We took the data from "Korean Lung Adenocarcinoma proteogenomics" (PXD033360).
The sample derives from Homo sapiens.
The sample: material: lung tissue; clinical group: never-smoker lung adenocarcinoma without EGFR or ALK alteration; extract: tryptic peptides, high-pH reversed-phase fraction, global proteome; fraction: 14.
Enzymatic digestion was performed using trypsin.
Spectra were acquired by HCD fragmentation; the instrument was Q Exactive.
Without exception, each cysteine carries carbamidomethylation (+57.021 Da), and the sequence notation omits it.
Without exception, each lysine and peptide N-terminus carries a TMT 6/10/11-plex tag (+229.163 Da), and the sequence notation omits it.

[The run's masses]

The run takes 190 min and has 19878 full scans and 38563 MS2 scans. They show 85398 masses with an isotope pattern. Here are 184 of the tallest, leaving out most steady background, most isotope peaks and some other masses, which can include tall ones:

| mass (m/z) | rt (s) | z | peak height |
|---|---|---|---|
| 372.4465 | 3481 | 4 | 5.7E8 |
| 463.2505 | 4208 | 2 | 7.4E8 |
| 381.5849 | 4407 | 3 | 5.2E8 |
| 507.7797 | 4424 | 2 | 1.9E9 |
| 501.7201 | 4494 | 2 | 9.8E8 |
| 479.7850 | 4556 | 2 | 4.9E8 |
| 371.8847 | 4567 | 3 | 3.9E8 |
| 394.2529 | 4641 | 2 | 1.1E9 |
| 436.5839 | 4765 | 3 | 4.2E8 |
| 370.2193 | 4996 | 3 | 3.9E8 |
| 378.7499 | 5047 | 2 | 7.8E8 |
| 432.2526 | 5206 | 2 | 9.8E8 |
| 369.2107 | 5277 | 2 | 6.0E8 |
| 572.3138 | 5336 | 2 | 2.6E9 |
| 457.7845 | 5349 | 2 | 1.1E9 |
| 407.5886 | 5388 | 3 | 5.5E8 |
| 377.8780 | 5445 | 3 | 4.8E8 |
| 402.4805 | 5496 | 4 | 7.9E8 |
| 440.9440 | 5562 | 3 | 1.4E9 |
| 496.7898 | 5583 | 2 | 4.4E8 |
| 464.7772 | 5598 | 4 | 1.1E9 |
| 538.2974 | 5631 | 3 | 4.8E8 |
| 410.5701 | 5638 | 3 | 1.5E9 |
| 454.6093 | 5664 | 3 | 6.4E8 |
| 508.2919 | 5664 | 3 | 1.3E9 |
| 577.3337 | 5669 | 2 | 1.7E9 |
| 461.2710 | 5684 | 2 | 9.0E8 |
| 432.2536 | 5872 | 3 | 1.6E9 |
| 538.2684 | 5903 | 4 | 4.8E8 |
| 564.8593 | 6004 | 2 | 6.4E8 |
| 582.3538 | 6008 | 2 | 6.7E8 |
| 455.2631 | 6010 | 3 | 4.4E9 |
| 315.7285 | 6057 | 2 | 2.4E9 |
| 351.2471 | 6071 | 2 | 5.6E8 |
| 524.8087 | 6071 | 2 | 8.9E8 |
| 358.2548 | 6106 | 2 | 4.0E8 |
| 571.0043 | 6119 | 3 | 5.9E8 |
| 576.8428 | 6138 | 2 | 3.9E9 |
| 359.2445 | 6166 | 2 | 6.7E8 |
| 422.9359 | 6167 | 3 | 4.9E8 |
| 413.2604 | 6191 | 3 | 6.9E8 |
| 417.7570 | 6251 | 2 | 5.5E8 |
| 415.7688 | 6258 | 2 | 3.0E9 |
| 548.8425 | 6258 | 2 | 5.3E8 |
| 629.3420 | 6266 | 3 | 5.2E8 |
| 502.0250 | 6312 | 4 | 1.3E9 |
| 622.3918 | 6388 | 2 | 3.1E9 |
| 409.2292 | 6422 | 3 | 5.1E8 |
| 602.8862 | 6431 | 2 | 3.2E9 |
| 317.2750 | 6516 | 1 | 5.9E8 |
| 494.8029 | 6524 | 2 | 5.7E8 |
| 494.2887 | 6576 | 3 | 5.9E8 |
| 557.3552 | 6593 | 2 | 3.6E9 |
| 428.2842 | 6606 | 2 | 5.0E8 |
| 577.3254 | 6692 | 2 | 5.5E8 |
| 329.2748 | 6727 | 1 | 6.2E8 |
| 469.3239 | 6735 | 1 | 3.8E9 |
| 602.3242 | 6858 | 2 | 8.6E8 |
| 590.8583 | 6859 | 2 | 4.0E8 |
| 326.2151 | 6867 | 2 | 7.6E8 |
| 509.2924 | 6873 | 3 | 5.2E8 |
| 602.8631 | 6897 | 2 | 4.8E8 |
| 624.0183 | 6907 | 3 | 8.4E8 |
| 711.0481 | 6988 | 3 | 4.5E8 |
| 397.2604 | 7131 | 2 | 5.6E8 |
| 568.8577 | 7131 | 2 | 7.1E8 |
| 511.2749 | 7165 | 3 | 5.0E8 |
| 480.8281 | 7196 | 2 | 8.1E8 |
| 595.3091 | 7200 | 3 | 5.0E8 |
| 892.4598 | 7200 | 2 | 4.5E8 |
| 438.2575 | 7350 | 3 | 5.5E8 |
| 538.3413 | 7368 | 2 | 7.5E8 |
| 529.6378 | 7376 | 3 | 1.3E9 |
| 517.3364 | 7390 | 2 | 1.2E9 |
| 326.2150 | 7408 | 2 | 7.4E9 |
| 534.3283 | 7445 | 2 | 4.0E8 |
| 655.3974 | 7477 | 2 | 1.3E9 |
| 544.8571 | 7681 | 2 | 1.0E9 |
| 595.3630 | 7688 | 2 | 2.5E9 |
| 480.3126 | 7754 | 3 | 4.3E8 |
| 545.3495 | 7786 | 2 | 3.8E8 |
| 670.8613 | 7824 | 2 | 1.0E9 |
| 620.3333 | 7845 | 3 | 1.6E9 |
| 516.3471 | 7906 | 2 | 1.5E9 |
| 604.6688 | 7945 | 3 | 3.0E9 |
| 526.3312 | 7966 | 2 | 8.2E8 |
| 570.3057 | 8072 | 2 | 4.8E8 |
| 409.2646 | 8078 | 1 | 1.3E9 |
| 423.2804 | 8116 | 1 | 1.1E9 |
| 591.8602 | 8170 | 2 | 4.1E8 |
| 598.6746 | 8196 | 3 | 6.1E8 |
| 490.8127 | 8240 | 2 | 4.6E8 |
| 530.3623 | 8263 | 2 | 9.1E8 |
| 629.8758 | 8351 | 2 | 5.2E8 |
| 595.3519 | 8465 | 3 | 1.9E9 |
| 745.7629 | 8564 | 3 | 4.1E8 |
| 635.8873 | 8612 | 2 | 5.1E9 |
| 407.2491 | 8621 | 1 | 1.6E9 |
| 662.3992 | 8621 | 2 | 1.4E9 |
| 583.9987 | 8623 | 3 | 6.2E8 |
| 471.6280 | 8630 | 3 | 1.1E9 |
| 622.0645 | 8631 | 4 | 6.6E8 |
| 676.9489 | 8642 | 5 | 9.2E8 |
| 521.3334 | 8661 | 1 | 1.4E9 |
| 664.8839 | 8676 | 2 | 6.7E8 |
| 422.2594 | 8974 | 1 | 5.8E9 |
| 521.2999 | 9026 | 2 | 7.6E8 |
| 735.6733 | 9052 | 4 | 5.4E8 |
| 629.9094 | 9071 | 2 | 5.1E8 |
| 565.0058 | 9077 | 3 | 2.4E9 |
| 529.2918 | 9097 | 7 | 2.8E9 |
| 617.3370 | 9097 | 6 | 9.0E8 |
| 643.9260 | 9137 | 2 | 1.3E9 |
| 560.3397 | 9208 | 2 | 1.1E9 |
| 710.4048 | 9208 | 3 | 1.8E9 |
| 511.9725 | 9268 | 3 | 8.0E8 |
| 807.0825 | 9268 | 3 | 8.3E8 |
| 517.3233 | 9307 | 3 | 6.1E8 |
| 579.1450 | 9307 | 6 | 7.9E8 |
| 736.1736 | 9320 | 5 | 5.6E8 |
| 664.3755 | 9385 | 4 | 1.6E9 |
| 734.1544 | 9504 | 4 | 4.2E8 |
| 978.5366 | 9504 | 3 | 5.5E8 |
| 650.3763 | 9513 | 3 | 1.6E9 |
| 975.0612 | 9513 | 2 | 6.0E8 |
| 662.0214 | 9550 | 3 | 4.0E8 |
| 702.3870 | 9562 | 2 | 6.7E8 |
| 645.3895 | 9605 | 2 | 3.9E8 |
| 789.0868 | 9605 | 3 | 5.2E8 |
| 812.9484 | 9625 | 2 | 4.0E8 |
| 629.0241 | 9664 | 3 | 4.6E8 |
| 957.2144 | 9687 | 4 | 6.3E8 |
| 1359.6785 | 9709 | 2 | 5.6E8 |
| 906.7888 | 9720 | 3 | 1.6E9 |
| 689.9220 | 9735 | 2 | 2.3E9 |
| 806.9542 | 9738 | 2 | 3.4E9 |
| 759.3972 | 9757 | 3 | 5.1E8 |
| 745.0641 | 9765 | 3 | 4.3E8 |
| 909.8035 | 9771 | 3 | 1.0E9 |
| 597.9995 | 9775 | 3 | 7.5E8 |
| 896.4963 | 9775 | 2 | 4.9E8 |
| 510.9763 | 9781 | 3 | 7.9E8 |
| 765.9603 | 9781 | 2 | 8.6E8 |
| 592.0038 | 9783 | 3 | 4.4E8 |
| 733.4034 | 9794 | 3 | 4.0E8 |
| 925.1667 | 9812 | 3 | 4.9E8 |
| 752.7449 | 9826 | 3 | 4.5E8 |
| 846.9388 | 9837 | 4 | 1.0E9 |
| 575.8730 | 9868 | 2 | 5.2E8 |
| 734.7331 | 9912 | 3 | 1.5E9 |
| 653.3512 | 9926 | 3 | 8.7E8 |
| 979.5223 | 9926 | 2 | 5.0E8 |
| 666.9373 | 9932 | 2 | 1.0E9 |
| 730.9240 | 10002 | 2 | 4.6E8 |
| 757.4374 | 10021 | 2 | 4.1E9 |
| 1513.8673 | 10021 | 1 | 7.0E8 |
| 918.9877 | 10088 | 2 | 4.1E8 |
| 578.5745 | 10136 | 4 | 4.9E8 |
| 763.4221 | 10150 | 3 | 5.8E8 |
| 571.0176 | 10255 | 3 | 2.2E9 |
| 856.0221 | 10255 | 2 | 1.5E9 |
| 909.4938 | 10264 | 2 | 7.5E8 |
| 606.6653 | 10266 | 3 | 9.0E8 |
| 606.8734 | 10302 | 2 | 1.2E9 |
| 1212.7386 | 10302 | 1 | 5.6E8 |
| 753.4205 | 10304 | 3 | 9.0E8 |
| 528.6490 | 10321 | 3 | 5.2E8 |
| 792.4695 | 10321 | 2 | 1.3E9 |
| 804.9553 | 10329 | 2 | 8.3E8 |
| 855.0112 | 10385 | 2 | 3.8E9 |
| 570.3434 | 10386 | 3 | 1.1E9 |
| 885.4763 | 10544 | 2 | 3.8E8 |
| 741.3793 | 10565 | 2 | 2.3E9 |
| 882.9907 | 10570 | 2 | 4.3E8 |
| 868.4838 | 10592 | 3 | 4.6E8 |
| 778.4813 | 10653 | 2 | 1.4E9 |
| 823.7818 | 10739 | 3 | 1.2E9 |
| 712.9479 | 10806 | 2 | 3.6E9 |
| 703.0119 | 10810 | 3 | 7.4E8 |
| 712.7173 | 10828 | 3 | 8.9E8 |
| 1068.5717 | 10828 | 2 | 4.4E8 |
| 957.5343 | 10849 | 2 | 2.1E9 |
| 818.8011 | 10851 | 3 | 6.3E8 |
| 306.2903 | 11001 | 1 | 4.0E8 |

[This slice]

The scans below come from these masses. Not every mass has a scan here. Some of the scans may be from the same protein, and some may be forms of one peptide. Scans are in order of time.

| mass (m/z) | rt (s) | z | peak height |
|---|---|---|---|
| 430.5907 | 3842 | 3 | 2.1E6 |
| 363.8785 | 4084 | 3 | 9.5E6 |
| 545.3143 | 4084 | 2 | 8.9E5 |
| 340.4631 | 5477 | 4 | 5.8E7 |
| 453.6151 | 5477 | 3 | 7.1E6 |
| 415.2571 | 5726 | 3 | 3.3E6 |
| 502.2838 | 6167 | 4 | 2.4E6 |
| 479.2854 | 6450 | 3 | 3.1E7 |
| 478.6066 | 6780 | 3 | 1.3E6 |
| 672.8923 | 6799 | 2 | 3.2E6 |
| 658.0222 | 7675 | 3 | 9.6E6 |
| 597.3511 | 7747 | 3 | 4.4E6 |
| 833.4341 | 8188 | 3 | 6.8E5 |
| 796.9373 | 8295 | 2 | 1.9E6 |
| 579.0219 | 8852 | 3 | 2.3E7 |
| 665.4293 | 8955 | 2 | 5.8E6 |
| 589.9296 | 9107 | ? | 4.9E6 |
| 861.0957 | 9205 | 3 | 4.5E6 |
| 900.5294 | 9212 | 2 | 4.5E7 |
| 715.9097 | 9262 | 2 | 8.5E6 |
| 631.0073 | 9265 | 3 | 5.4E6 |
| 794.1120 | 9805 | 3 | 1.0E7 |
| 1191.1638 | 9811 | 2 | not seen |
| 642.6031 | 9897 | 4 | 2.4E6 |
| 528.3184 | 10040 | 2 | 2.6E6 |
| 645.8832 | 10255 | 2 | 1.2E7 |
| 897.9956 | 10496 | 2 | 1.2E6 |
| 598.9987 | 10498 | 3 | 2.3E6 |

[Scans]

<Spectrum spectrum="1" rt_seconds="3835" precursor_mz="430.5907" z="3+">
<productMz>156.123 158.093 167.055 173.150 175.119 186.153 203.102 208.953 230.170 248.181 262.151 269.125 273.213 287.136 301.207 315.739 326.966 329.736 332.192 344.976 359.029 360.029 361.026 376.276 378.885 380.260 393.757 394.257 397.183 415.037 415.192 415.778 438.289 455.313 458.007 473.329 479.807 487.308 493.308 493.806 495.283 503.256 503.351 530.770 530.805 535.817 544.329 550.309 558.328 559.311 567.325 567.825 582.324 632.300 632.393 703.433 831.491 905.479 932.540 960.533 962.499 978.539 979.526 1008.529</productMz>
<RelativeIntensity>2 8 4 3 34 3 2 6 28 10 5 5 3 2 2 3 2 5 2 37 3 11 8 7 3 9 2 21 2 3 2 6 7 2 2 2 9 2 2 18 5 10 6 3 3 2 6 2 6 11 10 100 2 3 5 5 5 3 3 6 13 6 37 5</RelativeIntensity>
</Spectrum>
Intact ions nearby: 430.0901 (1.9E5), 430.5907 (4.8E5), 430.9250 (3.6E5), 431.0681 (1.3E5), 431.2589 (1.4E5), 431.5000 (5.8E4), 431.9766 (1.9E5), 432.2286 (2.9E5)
Ions assigned: 175.119 [y1 +R]; 503.256 [y4 +AQE]; 632.300 [y5 +E]; 495.283 [y6^2+ +K]; 301.207 [b1 +A]; 329.736 [b2^2+ +K]; 394.257 [b3^2+ +E]; 493.806 [b5^2+ +AQ]; 558.328 [b6^2+ +E]; 158.093 [y1-NH3]; 287.136 [y2-NH3]; 415.192 [y3-NH3]; 273.213 [a1]; 230.170 [tag ion]
Possible peptides:
1) AKEAQER: 0.95
Protein: Leucine-rich repeat-containing protein 59 (LRRC59, Q96AG4)

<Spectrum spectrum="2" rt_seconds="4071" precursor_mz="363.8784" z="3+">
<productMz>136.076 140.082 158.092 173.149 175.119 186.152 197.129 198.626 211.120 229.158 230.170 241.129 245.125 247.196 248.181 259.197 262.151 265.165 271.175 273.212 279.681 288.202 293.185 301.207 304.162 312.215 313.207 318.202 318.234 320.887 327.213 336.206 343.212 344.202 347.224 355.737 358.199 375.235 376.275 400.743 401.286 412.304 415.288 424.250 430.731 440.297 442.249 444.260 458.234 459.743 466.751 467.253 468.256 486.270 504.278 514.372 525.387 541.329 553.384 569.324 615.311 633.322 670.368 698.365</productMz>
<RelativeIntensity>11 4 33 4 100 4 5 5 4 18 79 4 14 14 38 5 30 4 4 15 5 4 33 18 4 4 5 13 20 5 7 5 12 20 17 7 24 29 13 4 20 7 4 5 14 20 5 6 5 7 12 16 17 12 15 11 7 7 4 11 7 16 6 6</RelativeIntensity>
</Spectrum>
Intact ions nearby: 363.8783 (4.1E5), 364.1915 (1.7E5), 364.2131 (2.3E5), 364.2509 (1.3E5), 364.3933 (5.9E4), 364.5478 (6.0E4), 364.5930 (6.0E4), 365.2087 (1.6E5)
Ions assigned: 175.119 [y1 +R]; 262.151 [y2 +S]; 375.235 [y3 +L]; 504.278 [y4 +E]; 633.322 [y5 +E]; 301.207 [b1 +A]; 229.158 [b2^2+ +R]; 358.199 [b4^2+ +EE]; 158.092 [y1-NH3]; 245.125 [y2-NH3]; 486.270 [y4-H2O]; 615.311 [y5-H2O]; 569.324 [b3-NH3]; 698.365 [b4-NH3]; 273.212 [a1]; 230.170 [tag ion]
Possible peptides:
1) AREELSR: 0.99
Protein: Epidermal growth factor receptor substrate 15 (EPS15, P42566)

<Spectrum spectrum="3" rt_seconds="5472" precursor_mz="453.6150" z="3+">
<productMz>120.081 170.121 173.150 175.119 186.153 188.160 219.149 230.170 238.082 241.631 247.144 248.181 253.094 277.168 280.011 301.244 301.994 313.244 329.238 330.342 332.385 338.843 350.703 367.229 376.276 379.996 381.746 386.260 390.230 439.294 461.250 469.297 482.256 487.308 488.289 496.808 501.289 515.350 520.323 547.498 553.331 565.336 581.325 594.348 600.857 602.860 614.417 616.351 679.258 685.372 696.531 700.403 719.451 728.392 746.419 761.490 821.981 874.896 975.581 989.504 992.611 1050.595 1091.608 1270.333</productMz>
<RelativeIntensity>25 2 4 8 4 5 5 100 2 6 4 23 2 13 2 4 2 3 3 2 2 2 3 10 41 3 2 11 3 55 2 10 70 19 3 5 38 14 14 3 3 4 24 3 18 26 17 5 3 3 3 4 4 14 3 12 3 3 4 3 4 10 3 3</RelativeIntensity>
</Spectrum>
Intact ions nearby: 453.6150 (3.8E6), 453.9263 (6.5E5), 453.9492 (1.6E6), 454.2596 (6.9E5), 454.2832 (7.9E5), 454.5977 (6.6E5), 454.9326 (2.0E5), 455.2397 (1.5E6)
Ions assigned: 376.276 [y1 +K]; 439.294 [y5^2+]; 992.611 [y6 +D]; 496.808 [y6^2+]; 367.229 [b1 +H]; 482.256 [b2 +D]; 241.631 [b2^2+]; 581.325 [b3 +V]; 728.392 [b4 +F]; 515.350 [y2-NH3]; 614.417 [y3-NH3]; 761.490 [y4-NH3]; 975.581 [y6-NH3]; 553.331 [a3]; 700.403 [a4]; 219.149 [internal VF-CO]; 247.144 [internal VF]; 120.081 [immonium F]; 230.170 [tag ion]
Possible peptides:
1) HDVFVRK: 0.95
Protein: Small ribosomal subunit protein eS1 (RPS3A, P61247)

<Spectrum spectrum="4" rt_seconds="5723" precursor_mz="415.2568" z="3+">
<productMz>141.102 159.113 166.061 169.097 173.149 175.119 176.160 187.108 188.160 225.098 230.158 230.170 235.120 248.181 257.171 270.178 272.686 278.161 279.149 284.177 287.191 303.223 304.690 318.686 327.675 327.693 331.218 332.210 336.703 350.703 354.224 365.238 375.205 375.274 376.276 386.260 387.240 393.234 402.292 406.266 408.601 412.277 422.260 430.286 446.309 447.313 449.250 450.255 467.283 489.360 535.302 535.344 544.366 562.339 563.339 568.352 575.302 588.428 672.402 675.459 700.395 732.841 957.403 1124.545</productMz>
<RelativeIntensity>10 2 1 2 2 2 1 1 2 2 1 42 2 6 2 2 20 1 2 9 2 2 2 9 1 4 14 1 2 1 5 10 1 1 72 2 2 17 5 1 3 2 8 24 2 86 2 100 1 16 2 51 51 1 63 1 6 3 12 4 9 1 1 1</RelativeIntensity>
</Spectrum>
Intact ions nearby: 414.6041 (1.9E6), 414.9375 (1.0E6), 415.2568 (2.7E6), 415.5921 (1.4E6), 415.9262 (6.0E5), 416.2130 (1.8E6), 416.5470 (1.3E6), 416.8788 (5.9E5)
Ions assigned: 376.276 [y1 +K]; 447.313 [y2 +A]; 544.366 [y3 +P]; 272.686 [y3^2+]; 393.234 [b1 +Y]; 450.255 [b2 +G]; 563.339 [b3 +I]; 700.395 [b4 +H]; 350.703 [b4^2+]; 430.286 [y2-NH3]; 365.238 [a1]; 422.260 [a2]; 535.344 [a3]; 672.402 [a4]; 141.102 [internal PA-CO]; 169.097 [internal PA]; 235.120 [internal HP]; 230.170 [tag ion]
Possible peptides:
1) YGIHPAK: 0.98
Protein: von Willebrand factor A domain-containing protein 8 (VWA8, A3KMH1)

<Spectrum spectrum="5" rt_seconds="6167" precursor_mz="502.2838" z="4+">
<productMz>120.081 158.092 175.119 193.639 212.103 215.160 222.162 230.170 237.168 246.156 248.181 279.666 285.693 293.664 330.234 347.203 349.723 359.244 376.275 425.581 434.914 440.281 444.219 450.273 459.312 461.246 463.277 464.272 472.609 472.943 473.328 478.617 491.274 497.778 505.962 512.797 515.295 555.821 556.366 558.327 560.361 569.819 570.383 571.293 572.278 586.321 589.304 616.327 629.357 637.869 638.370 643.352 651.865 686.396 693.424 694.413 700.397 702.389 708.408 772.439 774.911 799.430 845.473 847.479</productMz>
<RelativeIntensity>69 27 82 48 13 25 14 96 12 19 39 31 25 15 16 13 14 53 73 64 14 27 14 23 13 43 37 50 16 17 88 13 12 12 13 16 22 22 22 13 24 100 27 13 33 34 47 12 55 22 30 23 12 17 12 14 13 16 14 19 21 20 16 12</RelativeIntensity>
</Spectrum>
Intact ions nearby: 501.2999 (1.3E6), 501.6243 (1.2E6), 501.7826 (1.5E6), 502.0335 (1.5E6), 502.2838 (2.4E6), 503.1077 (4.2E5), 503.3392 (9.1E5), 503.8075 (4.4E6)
Ions assigned: 175.119 [y1 +R]; 246.156 [y2 +A]; 347.203 [y3 +T]; 461.246 [y4 +N]; 589.304 [y5 +Q]; 702.389 [y6 +L]; 193.639 [b1^2+ +R]; 651.865 [b9^2+]; 434.914 [b9^3+]; 708.408 [b10^2+ +L]; 472.609 [b10^3+]; 772.439 [b11^2+ +Q]; 515.295 [b11^3+]; 158.092 [y1-NH3]; 444.219 [y4-NH3]; 571.293 [y5-H2O]; 572.278 [y5-NH3]; 440.281 [b2-NH3]; 700.397 [b4-NH3]; 464.272 [b6-NH3^2+]; 512.797 [b7-NH3^2+]; 569.819 [b8-NH3^2+]; 643.352 [b9-NH3^2+]; 212.103 [internal PN]; 120.081 [immonium F]; 230.170 [tag ion]; 472.943 [b10^3+ isotope]
Possible peptides:
1) RAPYARPNFLQNTAR selected as M+2: 0.99
Protein: Polypeptide N-acetylgalactosaminyltransferase 4 (GALNT4, Q8N4A0)

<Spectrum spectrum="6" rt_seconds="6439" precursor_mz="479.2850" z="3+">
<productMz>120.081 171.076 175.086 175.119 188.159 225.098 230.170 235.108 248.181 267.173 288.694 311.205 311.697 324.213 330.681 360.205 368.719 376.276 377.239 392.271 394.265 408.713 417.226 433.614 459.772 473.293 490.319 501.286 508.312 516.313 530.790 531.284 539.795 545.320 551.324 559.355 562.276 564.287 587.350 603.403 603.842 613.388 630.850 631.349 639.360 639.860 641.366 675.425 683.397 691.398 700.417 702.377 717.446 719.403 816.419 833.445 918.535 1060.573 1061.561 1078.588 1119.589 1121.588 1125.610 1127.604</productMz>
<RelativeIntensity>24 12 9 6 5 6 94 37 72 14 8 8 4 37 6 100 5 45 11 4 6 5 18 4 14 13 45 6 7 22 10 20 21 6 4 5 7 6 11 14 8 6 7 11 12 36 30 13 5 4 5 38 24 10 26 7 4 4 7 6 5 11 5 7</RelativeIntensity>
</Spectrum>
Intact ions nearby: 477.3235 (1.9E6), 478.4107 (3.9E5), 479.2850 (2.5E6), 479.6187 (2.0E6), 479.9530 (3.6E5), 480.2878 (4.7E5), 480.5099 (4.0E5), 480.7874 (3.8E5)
Ions assigned: 376.276 [y1 +K]; 490.319 [y2 +N]; 603.403 [y3 +L]; 717.446 [y4 +N]; 377.239 [b1 +F]; 267.173 [b2^2+ +R]; 719.403 [b4 +AD]; 360.205 [b4^2+]; 833.445 [b5 +N]; 417.226 [b5^2+]; 1060.573 [b7 +LN]; 530.790 [b7^2+]; 473.293 [y2-NH3]; 700.417 [y4-NH3]; 516.313 [b2-NH3]; 587.350 [b3-NH3]; 702.377 [b4-NH3]; 816.419 [b5-NH3]; 408.713 [b5-NH3^2+]; 120.081 [immonium F]; 230.170 [tag ion]
Possible peptides:
1) FRADNLNK: 0.99
Protein: Serine--tRNA ligase, cytoplasmic (SARS1, P49591)

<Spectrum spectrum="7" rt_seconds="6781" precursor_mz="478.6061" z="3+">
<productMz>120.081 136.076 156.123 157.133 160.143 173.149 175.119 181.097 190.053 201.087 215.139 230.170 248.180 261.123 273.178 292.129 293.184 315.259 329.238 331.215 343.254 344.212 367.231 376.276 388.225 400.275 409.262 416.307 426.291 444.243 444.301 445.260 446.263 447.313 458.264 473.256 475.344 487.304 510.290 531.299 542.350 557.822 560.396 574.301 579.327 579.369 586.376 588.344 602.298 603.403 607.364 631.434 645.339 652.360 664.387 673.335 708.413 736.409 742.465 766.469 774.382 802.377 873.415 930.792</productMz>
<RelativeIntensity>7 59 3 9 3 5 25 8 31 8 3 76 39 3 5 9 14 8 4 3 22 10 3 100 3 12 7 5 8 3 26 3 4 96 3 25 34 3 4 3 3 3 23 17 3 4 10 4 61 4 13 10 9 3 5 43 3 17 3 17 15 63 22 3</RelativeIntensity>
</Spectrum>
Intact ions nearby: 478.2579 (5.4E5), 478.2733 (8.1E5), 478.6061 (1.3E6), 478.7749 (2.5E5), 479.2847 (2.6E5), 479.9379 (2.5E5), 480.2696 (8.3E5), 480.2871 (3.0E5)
Ions assigned: 376.276 [y1 +K]; 447.313 [y2 +A]; 560.396 [y3 +L]; 631.434 [y4 +A]; 344.212 [b1 +N]; 473.256 [b2 +E]; 602.298 [b3 +E]; 673.335 [b4 +A]; 802.377 [b5 +E]; 873.415 [b6 +A]; 742.465 [y5-H2O]; 445.260 [a2]; 574.301 [a3]; 645.339 [a4]; 774.382 [a5]; 201.087 [internal EA]; 230.170 [tag ion]
Possible peptides:
1) NEEAEALAK selected as M+1: 0.99
Protein: Ras-related protein Rab-23 (RAB23, Q9ULC3)

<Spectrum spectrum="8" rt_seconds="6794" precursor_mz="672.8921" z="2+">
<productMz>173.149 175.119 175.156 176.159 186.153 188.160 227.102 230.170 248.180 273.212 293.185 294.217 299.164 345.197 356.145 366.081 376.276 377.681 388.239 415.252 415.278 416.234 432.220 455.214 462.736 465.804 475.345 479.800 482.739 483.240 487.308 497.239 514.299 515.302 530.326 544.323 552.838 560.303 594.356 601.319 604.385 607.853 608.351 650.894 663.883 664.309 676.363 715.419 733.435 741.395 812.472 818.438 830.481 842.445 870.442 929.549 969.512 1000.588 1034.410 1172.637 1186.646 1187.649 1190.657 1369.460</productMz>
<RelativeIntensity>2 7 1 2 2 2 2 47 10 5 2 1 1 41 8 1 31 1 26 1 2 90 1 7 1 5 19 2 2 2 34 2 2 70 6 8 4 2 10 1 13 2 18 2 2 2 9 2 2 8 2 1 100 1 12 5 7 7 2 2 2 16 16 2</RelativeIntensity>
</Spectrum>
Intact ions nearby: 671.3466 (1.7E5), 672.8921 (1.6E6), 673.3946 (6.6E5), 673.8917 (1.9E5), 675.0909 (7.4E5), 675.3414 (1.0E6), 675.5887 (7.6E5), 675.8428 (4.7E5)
Ions assigned: 376.276 [y1 +K]; 475.345 [y2 +V]; 604.385 [y3 +E]; 733.435 [y4 +E]; 830.481 [y5 +P]; 929.549 [y6 +V]; 1000.588 [y7 +A]; 345.197 [b1 +D]; 416.234 [b2 +A]; 515.302 [b3 +V]; 741.395 [b5 +PE]; 870.442 [b6 +E]; 969.512 [b7 +V]; 715.419 [y4-H2O]; 812.472 [y5-H2O]; 388.239 [a2]; 487.308 [a3]; 842.445 [a6]; 663.883 [precursor-H2O^2+]; 227.102 [internal PE]; 356.145 [internal PEE]; 455.214 [internal VPEE]; 230.170 [tag ion]
Possible peptides:
1) DAVPEEVK: 0.99
Protein: von Willebrand factor A domain-containing protein 8 (VWA8, A3KMH1)

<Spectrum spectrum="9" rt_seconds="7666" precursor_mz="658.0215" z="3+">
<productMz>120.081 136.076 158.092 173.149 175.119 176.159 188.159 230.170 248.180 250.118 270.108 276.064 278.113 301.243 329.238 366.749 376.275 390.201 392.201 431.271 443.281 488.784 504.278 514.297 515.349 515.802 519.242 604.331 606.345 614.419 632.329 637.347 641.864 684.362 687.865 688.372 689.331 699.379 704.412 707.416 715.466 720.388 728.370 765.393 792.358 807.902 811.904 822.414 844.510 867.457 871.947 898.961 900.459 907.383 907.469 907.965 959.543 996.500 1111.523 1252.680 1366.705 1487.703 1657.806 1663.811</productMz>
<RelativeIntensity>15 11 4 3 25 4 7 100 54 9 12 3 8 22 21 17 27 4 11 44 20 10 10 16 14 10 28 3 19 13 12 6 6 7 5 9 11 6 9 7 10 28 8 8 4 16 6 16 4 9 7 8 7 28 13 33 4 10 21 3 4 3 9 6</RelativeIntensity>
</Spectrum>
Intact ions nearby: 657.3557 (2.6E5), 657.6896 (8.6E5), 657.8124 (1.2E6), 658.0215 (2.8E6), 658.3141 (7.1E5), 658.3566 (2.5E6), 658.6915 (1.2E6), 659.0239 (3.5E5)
Ions assigned: 376.275 [y1 +K]; 366.749 [y4^2+ +TVR]; 431.271 [y5^2+ +E]; 488.784 [y6^2+ +D]; 1252.680 [y8 +FE]; 1366.705 [y9 +N]; 765.393 [y10^2+ +Y]; 822.414 [y11^2+ +N]; 329.238 [b1 +V]; 443.281 [b2 +N]; 606.345 [b3 +Y]; 720.388 [b4 +N]; 867.457 [b5 +F]; 996.500 [b6 +E]; 1111.523 [b7 +D]; 515.349 [y2-NH3]; 614.419 [y3-NH3]; 715.466 [y4-NH3]; 844.510 [y5-NH3]; 959.543 [y6-NH3]; 301.243 [a1]; 120.081 [immonium F]; 136.076 [immonium Y]; 230.170 [tag ion]
Possible peptides:
1) VNYNFEDETVRK: 0.99
Protein: 2'-5'-oligoadenylate synthase 2 (OAS2, P29728)

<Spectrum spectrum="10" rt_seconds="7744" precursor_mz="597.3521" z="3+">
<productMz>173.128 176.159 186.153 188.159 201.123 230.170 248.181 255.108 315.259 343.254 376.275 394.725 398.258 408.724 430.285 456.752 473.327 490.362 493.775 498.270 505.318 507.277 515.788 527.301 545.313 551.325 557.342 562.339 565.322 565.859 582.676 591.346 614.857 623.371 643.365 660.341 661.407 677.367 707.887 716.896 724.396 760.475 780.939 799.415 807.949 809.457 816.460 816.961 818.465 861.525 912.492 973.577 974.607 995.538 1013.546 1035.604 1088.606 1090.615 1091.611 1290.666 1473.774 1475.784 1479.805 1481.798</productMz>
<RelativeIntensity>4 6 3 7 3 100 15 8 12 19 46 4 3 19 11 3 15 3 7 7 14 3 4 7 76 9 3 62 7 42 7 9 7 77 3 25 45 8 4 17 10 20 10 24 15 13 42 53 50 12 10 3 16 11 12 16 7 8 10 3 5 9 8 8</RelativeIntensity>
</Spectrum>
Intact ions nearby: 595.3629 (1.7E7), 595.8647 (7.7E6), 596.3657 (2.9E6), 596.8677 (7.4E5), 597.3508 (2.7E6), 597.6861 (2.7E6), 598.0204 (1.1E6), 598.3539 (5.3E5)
Ions assigned: 376.275 [y1 +K]; 505.318 [y2 +E]; 562.339 [y3 +G]; 661.407 [y4 +V]; 760.475 [y5 +V]; 861.525 [y6 +T]; 974.607 [y7 +L]; 565.859 [y8^2+ +R]; 623.371 [y9^2+ +D]; 724.396 [y11^2+ +SD]; 343.254 [b1 +I]; 430.285 [b2 +S]; 545.313 [b3 +D]; 660.341 [b4 +D]; 408.724 [b5^2+ +R]; 515.788 [b7^2+ +LT]; 565.322 [b8^2+ +V]; 614.857 [b9^2+ +V]; 643.365 [b10^2+ +G]; 707.887 [b11^2+ +E]; 557.342 [y8-NH3^2+]; 527.301 [b3-H2O]; 799.415 [b5-NH3]; 912.492 [b6-NH3]; 456.752 [b6-NH3^2+]; 1013.546 [b7-NH3]; 507.277 [b7-NH3^2+]; 315.259 [a1]; 591.346 [precursor-H2O^3+]; 173.128 [internal TV-CO]; 201.123 [internal TV]; 230.170 [tag ion]
Possible peptides:
1) ISDDRLTVVGEK: 0.99
Protein: Set1/Ash2 histone methyltransferase complex subunit ASH2 (ASH2L, Q9UBL3)

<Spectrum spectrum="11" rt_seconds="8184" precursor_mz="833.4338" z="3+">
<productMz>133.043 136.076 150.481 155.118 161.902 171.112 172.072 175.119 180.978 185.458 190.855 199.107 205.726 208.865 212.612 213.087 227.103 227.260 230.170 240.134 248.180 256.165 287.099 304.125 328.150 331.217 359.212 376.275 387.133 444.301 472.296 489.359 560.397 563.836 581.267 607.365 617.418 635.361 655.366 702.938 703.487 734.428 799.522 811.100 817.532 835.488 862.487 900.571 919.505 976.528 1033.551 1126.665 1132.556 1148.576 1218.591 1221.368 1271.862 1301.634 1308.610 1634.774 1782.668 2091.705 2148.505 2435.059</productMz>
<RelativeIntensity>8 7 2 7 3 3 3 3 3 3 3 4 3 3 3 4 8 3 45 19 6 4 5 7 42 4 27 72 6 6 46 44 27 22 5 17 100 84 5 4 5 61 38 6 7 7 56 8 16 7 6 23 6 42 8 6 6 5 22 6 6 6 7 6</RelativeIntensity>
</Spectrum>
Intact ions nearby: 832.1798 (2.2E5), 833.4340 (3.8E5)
Ions assigned: 376.275 [y1 +K]; 489.359 [y2 +I]; 560.397 [y3 +A]; 617.418 [y4 +G]; 817.532 [y6 +SI]; 359.212 [b1 +E]; 472.296 [b2 +L]; 635.361 [b3 +Y]; 734.428 [b4 +V]; 862.487 [b5 +Q]; 919.505 [b6 +G]; 976.528 [b7 +G]; 1033.551 [b8 +G]; 1148.576 [b9 +D]; 1308.610 [b10 +C]; 799.522 [y6-H2O]; 900.571 [y7-CH4SO]; 1126.665 [y9-CH4SO]; 331.217 [a1]; 444.301 [a2]; 607.365 [a3]; 171.112 [internal IG]; 172.072 [internal GGG]; 199.107 [internal PE-CO]; 227.103 [internal PE]; 287.099 [internal GGGD]; 387.133 [internal CPE]; 133.043 [immonium C(cam)]; 136.076 [immonium Y]; 230.170 [tag ion]
Possible peptides:
1) ELYVQGGGDCPEM(ox)SIGAIK: 0.90
Protein: Hemicentin-1 (HMCN1, Q96RW7)

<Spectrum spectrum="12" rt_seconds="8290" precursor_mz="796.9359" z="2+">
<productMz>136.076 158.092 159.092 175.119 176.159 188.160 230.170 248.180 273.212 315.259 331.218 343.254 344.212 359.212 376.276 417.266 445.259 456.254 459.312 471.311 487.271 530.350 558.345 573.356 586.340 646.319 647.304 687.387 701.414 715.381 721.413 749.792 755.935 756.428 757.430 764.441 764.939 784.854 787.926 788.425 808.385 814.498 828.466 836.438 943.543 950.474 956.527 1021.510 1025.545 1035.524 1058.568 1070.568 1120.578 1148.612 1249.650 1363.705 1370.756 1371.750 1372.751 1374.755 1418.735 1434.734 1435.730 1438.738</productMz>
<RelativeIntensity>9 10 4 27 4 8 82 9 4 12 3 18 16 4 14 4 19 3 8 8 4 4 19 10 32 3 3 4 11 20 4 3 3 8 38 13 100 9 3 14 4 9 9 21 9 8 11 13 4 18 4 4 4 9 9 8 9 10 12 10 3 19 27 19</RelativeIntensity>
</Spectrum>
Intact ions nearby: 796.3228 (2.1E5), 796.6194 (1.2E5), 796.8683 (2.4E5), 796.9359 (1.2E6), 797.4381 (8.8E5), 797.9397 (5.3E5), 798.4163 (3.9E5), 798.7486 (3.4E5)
Ions assigned: 175.119 [y1 +R]; 757.430 [y7]; 1035.524 [y9 +YD]; 1148.612 [y10 +I]; 1249.650 [y11 +T]; 344.212 [b1 +N]; 445.259 [b2 +T]; 558.345 [b3 +I]; 721.413 [b4 +Y]; 836.438 [b5 +D]; 950.474 [b6 +N]; 1021.510 [b7 +A]; 1120.578 [b8 +V]; 1418.735 [b11 +QGL]; 158.092 [y1-NH3]; 456.254 [y4-NH3]; 417.266 [a2]; 530.350 [a3]; 787.926 [precursor-H2O^2+]; 788.425 [precursor-NH3^2+]; 136.076 [immonium Y]; 230.170 [tag ion]
Possible peptides:
1) NTIYDNAVQGLR: 0.99
Protein: Leucine-rich repeat-containing protein 59 (LRRC59, Q96AG4)

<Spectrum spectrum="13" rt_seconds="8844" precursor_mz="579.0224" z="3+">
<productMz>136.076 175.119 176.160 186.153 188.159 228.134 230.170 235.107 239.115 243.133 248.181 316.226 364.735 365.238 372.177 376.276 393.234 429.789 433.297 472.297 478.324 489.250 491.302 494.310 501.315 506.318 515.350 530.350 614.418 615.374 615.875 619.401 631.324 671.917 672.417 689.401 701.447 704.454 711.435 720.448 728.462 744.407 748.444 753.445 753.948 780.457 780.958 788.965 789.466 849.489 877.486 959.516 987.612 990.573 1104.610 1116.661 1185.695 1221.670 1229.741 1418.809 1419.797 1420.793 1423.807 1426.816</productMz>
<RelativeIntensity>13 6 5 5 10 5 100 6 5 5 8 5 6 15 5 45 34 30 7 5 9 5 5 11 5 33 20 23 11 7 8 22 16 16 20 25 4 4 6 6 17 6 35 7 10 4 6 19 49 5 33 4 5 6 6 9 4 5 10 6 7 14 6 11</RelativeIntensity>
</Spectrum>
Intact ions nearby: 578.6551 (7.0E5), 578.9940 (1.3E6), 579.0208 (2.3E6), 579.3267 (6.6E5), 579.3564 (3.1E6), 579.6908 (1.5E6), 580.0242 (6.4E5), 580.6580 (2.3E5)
Ions assigned: 376.276 [y1 +K]; 316.226 [y3^2+ +VR]; 429.789 [y5^2+ +LN]; 987.612 [y6 +E]; 494.310 [y6^2+]; 1116.661 [y7 +E]; 1229.741 [y8 +I]; 615.374 [y8^2+]; 671.917 [y9^2+ +I]; 393.234 [b1 +Y]; 506.318 [b2 +I]; 619.401 [b3 +I]; 748.444 [b4 +E]; 877.486 [b5 +E]; 990.573 [b6 +L]; 1104.610 [b7 +N]; 515.350 [y2-NH3]; 614.418 [y3-NH3]; 728.462 [y4-NH3]; 364.735 [y4-NH3^2+]; 365.238 [a1]; 478.324 [a2]; 720.448 [a4]; 849.489 [a5]; 228.134 [internal LN]; 243.133 [internal IE]; 372.177 [internal IEE]; 136.076 [immonium Y]; 230.170 [tag ion]; 615.875 [y8^2+ isotope]; 672.417 [y9^2+ isotope]
Possible peptides:
1) YIIEELNVRK: 0.99
Protein: Isoleucine--tRNA ligase, cytoplasmic (IARS1, P41252)

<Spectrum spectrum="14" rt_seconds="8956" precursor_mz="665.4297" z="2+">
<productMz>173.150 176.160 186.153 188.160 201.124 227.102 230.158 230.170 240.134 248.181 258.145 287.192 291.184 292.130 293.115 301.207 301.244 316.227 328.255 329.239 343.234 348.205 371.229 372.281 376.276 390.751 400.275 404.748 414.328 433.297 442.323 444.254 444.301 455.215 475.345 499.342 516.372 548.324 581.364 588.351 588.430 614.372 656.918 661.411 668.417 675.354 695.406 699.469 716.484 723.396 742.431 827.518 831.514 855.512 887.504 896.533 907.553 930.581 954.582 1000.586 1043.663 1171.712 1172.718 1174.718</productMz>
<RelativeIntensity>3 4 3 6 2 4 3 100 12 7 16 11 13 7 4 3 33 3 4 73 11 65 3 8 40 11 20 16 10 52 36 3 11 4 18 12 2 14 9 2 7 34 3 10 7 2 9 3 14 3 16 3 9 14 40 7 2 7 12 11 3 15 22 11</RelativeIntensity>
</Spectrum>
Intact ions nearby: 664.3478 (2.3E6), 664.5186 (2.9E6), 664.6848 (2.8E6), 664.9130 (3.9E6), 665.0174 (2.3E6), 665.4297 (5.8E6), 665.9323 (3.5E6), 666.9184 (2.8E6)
Ions assigned: 376.276 [y1 +K]; 475.345 [y2 +V]; 588.430 [y3 +L]; 716.484 [y4 +Q]; 831.514 [y5 +D]; 930.581 [y6 +V]; 1043.663 [y7 +L]; 287.192 [b1 +G]; 400.275 [b2 +L]; 499.342 [b3 +V]; 614.372 [b4 +D]; 742.431 [b5 +Q]; 855.512 [b6 +L]; 954.582 [b7 +V]; 699.469 [y4-NH3]; 372.281 [a2]; 827.518 [a6]; 656.918 [precursor-NH3^2+]; 230.170 [tag ion]
Possible peptides:
1) GLVDQLVK: 0.99
Protein: Serine--tRNA ligase, cytoplasmic (SARS1, P49591)

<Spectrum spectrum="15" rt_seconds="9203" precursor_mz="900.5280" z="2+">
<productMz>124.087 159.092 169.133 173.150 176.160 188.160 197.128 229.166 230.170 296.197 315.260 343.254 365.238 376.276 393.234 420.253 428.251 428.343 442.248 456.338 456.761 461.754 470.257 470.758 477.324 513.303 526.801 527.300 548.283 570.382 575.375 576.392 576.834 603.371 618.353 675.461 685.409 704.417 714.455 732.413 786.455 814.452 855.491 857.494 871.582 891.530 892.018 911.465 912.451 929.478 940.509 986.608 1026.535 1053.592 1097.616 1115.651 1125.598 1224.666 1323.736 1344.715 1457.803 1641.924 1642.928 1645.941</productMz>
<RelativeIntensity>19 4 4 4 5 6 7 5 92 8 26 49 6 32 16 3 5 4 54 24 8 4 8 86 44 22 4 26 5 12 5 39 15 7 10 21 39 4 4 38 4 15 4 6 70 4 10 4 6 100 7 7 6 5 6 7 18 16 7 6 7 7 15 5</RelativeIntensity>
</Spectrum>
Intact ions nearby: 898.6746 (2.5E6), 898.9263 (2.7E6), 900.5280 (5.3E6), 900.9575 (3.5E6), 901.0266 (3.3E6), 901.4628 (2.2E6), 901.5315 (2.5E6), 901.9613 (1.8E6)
Ions assigned: 376.276 [y1 +K]; 477.324 [y2 +T]; 576.392 [y3 +V]; 675.461 [y4 +V]; 871.582 [y6 +PV]; 986.608 [y7 +D]; 1115.651 [y8 +E]; 1344.715 [y10 +ND]; 1457.803 [y11 +L]; 343.254 [b1 +L]; 456.338 [b2 +L]; 570.382 [b3 +N]; 685.409 [b4 +D]; 814.452 [b5 +E]; 929.478 [b6 +D]; 1026.535 [b7 +P]; 1125.598 [b8 +V]; 1224.666 [b9 +V]; 1323.736 [b10 +V]; 911.465 [b6-H2O]; 912.451 [b6-NH3]; 315.260 [a1]; 428.343 [a2]; 786.455 [a5]; 891.530 [precursor-H2O^2+]; 892.018 [precursor-NH3^2+]; 169.133 [internal PV-CO]; 197.128 [internal PV]; 296.197 [internal PVV]; 230.170 [tag ion]
Possible peptides:
1) LLNDEDPVVVTK: 0.99
Protein: Junction plakoglobin (JUP, P14923)

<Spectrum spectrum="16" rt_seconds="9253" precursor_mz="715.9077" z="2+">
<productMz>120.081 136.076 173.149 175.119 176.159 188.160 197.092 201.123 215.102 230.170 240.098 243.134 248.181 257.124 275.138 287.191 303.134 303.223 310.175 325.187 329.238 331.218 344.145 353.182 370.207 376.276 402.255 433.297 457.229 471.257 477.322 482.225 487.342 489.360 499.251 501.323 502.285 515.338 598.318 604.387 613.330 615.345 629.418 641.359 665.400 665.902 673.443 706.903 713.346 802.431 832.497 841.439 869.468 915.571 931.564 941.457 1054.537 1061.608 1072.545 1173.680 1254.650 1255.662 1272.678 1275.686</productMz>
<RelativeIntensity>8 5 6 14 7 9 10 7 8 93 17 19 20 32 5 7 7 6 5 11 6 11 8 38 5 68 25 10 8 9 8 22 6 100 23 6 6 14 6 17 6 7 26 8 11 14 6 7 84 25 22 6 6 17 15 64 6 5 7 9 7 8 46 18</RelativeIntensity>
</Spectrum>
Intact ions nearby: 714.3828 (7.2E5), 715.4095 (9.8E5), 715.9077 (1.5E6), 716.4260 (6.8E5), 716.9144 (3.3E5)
Ions assigned: no ion series assigned
Possible peptides: unidentified

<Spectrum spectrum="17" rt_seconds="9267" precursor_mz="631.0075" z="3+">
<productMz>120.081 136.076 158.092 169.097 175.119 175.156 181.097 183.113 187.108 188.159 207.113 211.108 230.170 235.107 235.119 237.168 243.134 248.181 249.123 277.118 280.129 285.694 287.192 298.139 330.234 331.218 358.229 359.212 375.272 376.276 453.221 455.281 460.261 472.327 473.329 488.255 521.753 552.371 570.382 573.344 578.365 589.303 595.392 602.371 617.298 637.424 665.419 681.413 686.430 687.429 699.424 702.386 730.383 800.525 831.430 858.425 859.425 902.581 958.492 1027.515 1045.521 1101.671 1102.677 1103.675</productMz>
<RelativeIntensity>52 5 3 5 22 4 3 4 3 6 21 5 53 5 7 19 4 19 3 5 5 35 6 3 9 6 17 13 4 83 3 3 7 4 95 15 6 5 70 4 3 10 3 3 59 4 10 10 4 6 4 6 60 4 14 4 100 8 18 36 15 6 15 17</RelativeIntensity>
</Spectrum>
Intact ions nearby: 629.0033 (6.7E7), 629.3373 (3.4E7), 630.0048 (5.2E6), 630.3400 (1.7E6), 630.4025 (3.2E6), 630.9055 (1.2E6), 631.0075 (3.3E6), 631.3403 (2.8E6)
Ions assigned: 376.276 [y1 +K]; 473.329 [y2 +P]; 237.168 [y2^2+]; 570.382 [y3 +P]; 285.694 [y3^2+]; 699.424 [y4 +E]; 702.386 [y10^2+]; 359.212 [b1 +E]; 488.255 [b2 +E]; 617.298 [b3 +E]; 730.383 [b4 +L]; 859.425 [b5 +E]; 958.492 [b6 +V]; 1045.521 [b7 +S]; 552.371 [y3-H2O]; 681.413 [y4-H2O]; 1027.515 [b7-H2O]; 331.218 [a1]; 460.261 [a2]; 589.303 [a3]; 831.430 [a5]; 169.097 [internal VS-H2O]; 187.108 [internal VS]; 207.113 [internal SF-CO]; 235.107 [internal SF]; 243.134 [internal EL]; 249.123 [internal FE-CO]; 277.118 [internal FE]; 120.081 [immonium F]; 230.170 [tag ion]
Possible peptides:
1) EEELEVSFEPPK: 0.99
Protein: 2'-5'-oligoadenylate synthase 2 (OAS2, P29728)

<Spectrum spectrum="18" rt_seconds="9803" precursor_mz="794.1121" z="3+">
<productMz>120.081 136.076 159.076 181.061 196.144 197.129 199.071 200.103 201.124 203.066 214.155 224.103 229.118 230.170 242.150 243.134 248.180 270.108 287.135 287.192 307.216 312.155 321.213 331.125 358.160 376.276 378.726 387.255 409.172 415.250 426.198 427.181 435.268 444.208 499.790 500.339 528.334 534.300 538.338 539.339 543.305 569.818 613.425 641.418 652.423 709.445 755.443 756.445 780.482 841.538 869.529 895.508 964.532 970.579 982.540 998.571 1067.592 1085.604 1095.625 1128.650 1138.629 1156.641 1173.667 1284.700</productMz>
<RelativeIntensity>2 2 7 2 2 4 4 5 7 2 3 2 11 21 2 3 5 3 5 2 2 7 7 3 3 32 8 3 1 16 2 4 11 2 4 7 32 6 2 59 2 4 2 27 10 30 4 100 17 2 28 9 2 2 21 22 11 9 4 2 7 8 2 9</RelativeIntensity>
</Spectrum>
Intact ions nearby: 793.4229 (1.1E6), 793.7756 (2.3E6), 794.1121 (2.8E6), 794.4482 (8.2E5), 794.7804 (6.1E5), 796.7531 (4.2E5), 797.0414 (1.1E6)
Ions assigned: 376.276 [y1 +K]; 539.339 [y2 +Y]; 652.423 [y3 +I]; 709.445 [y4 +G]; 780.482 [y5 +A]; 895.508 [y6 +D]; 982.540 [y7 +S]; 1095.625 [y8 +I]; 287.192 [b1 +G]; 415.250 [b2 +Q]; 528.334 [b3 +I]; 641.418 [b4 +I]; 756.445 [b5 +D]; 869.529 [b6 +I]; 998.571 [b7 +E]; 1085.604 [b8 +S]; 1156.641 [b9 +A]; 1284.700 [b10 +Q]; 964.532 [y7-H2O]; 1067.592 [b8-H2O]; 1138.629 [b9-H2O]; 387.255 [a2]; 500.339 [a3]; 613.425 [a4]; 841.538 [a6]; 970.579 [a7]; 1128.650 [a9]; 159.076 [internal SA]; 200.103 [internal AQ]; 201.124 [internal IS]; 203.066 [internal SD]; 214.155 [internal QI-CO]; 229.118 [internal ID]; 242.150 [internal QI]; 243.134 [internal IE]; 287.135 [internal SAQ]; 331.125 [internal SDAG]; 358.160 [internal DIE]; 444.208 [internal QISD]; 136.076 [immonium Y]; 230.170 [tag ion]
Possible peptides:
1) GQIIDIESAQISDAGIYK selected as M+1: 0.99
Protein: Hemicentin-1 (HMCN1, Q96RW7)

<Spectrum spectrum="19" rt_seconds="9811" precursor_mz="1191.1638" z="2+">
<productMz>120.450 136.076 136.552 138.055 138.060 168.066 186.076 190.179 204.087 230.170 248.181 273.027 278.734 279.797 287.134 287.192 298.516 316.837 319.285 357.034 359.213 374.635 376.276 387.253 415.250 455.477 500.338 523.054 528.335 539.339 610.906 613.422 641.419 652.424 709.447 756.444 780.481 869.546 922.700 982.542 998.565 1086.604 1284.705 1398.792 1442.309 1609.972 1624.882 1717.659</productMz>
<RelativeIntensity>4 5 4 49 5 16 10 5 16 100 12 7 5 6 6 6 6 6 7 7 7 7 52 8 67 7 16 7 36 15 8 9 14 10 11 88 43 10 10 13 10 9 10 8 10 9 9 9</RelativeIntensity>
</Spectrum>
Ions assigned: 376.276 [y1 +K]; 539.339 [y2 +Y]; 652.424 [y3 +I]; 709.447 [y4 +G]; 780.481 [y5 +A]; 982.542 [y7 +SD]; 287.192 [b1 +G]; 415.250 [b2 +Q]; 528.335 [b3 +I]; 641.419 [b4 +I]; 756.444 [b5 +D]; 998.565 [b7 +IE]; 1284.705 [b10 +SAQ]; 387.253 [a2]; 500.338 [a3]; 613.422 [a4]; 287.134 [internal SAQ]; 136.076 [immonium Y]; 230.170 [tag ion]
Possible peptides:
1) GQIIDIESAQISDAGIYK selected as M+2: 0.99
Protein: Hemicentin-1 (HMCN1, Q96RW7)

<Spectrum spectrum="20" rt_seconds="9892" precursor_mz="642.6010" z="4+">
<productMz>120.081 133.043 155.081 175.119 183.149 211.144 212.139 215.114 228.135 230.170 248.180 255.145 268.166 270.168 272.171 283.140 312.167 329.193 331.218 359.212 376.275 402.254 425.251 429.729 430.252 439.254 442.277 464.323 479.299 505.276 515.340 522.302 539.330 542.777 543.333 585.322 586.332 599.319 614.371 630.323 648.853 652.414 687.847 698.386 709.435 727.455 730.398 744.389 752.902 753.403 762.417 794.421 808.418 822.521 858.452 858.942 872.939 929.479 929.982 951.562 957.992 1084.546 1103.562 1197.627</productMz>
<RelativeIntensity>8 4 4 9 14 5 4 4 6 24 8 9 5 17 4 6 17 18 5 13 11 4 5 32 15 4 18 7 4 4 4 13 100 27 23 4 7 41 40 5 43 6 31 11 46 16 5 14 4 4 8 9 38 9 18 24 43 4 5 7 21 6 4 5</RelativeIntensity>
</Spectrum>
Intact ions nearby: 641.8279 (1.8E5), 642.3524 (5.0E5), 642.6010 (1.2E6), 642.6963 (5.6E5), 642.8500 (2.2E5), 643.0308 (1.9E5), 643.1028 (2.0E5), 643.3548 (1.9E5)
Ions assigned: 175.119 [y1 +R]; 272.171 [y2 +P]; 329.193 [y3 +G]; 442.277 [y4 +L]; 539.330 [y5 +P]; 270.168 [y5^2+]; 652.414 [y6 +I]; 709.435 [y7 +G]; 822.521 [y8 +I]; 951.562 [y9 +E]; 359.212 [b1 +E]; 430.252 [b2 +A]; 543.333 [b3 +L]; 614.371 [b4 +A]; 727.455 [b5 +L]; 1103.562 [b8 +CTD]; 687.847 [b10^2+ +RD]; 744.389 [b11^2+ +L]; 808.418 [b12^2+ +Q]; 872.939 [b13^2+ +E]; 929.479 [b14^2+ +I]; 957.992 [b15^2+ +G]; 255.145 [y2-NH3]; 312.167 [y3-NH3]; 425.251 [y4-NH3]; 522.302 [y5-NH3]; 331.218 [a1]; 402.254 [a2]; 515.340 [a3]; 155.081 [internal GP]; 183.149 [internal IP-CO]; 211.144 [internal IP]; 268.166 [internal GIP]; 133.043 [immonium C(cam)]; 230.170 [tag ion]; 929.982 [b14^2+ isotope]
Possible peptides:
1) EALALCTDRDLQEIGIPLGPR selected as M+1: 0.99
Protein: Triacylglycerol hydrolase DDHD2 (DDHD2, O94830)

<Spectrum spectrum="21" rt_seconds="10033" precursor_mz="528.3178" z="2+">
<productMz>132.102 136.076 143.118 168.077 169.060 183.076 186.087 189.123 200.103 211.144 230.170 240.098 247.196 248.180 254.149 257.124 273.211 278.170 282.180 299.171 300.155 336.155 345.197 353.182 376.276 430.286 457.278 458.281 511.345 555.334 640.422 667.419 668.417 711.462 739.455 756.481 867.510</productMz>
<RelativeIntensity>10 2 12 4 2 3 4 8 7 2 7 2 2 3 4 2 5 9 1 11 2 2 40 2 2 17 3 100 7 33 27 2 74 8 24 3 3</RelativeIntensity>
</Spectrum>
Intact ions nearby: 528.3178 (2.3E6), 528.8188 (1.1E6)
Ions assigned: 132.102 [y1 +I]; 189.123 [y2 +G]; 345.197 [b1 +D]; 458.281 [b2 +L]; 555.334 [b3 +P]; 668.417 [b4 +L]; 739.455 [b5 +A]; 867.510 [b6 +Q]; 299.171 [y3-H2O]; 300.155 [y3-NH3]; 430.286 [a2]; 640.422 [a4]; 711.462 [a5]; 186.087 [internal QG]; 200.103 [internal AQ]; 211.144 [internal LP]; 257.124 [internal AQG]; 282.180 [internal PLA]; 230.170 [tag ion]
Possible peptides:
1) DLPLAQGI: 0.99
Protein: Alpha-aminoadipic semialdehyde dehydrogenase (ALDH7A1, P49419)

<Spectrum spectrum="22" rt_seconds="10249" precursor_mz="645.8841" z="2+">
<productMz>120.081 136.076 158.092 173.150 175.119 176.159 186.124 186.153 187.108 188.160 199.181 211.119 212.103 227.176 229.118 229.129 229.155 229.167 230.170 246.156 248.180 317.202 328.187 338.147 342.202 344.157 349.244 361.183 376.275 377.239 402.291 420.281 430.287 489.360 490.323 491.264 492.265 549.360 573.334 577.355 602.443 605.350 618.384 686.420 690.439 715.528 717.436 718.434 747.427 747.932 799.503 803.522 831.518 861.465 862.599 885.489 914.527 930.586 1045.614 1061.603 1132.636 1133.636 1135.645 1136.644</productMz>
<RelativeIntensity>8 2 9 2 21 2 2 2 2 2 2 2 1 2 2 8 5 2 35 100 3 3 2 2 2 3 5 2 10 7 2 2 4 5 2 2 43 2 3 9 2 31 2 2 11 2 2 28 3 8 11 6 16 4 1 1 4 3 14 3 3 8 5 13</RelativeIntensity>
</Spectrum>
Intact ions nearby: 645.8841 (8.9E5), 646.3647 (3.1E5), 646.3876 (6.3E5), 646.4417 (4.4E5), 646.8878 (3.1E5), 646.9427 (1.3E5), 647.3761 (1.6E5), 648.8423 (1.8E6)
Ions assigned: 175.119 [y1 +R]; 246.156 [y2 +A]; 361.183 [y3 +D]; 573.334 [y5 +LV]; 686.420 [y6 +I]; 799.503 [y7 +L]; 914.527 [y8 +D]; 377.239 [b1 +F]; 492.265 [b2 +D]; 605.350 [b3 +L]; 718.434 [b4 +I]; 831.518 [b5 +L]; 930.586 [b6 +V]; 1045.614 [b7 +D]; 158.092 [y1-NH3]; 229.129 [y2-NH3]; 344.157 [y3-NH3]; 349.244 [a1]; 577.355 [a3]; 690.439 [a4]; 803.522 [a5]; 199.181 [internal LI-CO]; 227.176 [internal LI]; 229.118 [internal DL]; 328.187 [internal LVD]; 342.202 [internal DLI]; 120.081 [immonium F]; 230.170 [tag ion]
Possible peptides:
1) FDLILVDAR: 0.99
Protein: Cytosolic purine 5'-nucleotidase (NT5C2, P49902)

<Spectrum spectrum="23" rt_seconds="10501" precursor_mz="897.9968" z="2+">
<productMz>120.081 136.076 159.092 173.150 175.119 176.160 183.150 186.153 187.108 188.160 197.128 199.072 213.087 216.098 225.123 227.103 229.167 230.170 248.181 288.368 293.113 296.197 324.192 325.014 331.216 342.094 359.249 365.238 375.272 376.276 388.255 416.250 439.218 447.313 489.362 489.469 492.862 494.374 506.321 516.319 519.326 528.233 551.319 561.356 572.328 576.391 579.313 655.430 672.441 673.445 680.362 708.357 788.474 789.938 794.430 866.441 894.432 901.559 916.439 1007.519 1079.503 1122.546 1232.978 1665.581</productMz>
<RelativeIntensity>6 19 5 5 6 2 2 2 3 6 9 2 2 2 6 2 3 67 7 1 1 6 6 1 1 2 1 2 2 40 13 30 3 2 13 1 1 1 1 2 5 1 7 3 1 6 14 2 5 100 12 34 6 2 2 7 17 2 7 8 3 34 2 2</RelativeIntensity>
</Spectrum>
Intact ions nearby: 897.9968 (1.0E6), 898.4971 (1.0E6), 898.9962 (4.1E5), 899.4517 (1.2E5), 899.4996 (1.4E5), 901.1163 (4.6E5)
Ions assigned: 376.276 [y1 +K]; 489.362 [y2 +I]; 576.391 [y3 +S]; 673.445 [y4 +P]; 788.474 [y5 +D]; 901.559 [y6 +L]; 416.250 [b1 +W]; 579.313 [b2 +Y]; 708.357 [b3 +E]; 894.432 [b4 +W]; 1007.519 [b5 +L]; 1122.546 [b6 +D]; 359.249 [y1-NH3]; 655.430 [y4-H2O]; 388.255 [a1]; 551.319 [a2]; 680.362 [a3]; 866.441 [a4]; 213.087 [internal DP]; 293.113 [internal YE]; 136.076 [immonium Y]; 159.092 [immonium W]; 230.170 [tag ion]
Possible peptides:
1) WYEWLDPSIK: 0.99
Protein: Cell division cycle 5-like protein (CDC5L, Q99459)

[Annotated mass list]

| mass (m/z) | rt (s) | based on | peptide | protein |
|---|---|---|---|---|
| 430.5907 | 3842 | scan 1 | AKEAQER | LRRC59 |
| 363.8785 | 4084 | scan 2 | AREELSR | EPS15 |
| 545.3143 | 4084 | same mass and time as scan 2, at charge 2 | AREELSR | EPS15 |
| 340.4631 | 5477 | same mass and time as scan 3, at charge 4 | HDVFVRK | RPS3A |
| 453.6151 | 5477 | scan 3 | HDVFVRK | RPS3A |
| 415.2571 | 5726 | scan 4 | YGIHPAK | VWA8 |
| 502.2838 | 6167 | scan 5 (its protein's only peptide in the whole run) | RAPYARPNFLQNTAR selected as M+2 | GALNT4 (rests on one peptide) |
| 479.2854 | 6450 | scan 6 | FRADNLNK | SARS1 |
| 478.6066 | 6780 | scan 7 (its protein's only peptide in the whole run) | NEEAEALAK selected as M+1 | RAB23 (rests on one peptide) |
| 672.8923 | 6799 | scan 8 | DAVPEEVK | VWA8 |
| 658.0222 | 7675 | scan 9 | VNYNFEDETVRK | OAS2 |
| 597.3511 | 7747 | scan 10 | ISDDRLTVVGEK | ASH2L |
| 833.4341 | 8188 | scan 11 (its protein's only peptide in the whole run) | ELYVQGGGDCPEM(ox)SIGAIK | HMCN1 (rests on one peptide) |
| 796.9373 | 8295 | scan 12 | NTIYDNAVQGLR | LRRC59 |
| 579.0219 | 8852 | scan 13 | YIIEELNVRK | IARS1 |
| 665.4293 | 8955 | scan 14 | GLVDQLVK | SARS1 |
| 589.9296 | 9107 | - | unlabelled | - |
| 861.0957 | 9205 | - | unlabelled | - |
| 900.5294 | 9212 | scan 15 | LLNDEDPVVVTK | JUP |
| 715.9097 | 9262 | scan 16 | unlabelled | - |
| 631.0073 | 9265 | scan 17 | EEELEVSFEPPK | OAS2 |
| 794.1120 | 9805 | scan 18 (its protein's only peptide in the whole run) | GQIIDIESAQISDAGIYK selected as M+1 | HMCN1 (rests on one peptide) |
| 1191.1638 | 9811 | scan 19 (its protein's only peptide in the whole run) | GQIIDIESAQISDAGIYK selected as M+2 | HMCN1 (rests on one peptide) |
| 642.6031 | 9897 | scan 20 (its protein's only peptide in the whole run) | EALALCTDRDLQEIGIPLGPR selected as M+1 | DDHD2 (rests on one peptide) |
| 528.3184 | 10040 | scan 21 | DLPLAQGI | ALDH7A1 |
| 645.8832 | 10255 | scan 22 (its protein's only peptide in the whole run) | FDLILVDAR | NT5C2 (rests on one peptide) |
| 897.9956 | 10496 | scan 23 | WYEWLDPSIK | CDC5L |
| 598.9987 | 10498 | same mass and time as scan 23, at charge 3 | WYEWLDPSIK | CDC5L |

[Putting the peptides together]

- Scans 1 and 12: 2 peptides of Leucine-rich repeat-containing protein 59 (LRRC59, Q96AG4). These scans cover residues 179-185 and 281-292 of its 307 residues.
- Scans 4 and 8: 2 peptides of von Willebrand factor A domain-containing protein 8 (VWA8, A3KMH1). These scans cover residues 1605-1612 and 1837-1843 of its 1905 residues.
- Scans 6 and 14: 2 peptides of Serine--tRNA ligase, cytoplasmic (SARS1, P49591). These scans cover residues 31-38 and 48-55 of its 514 residues.
- Scans 9 and 17: 2 peptides of 2'-5'-oligoadenylate synthase 2 (OAS2, P29728). These scans cover residues 447-458 and 611-622 of its 719 residues.
- Scans 11, 18 and 19: 2 peptides of Hemicentin-1 (HMCN1, Q96RW7). These scans cover residues 109-127 and 1973-1990 of its 5635 residues.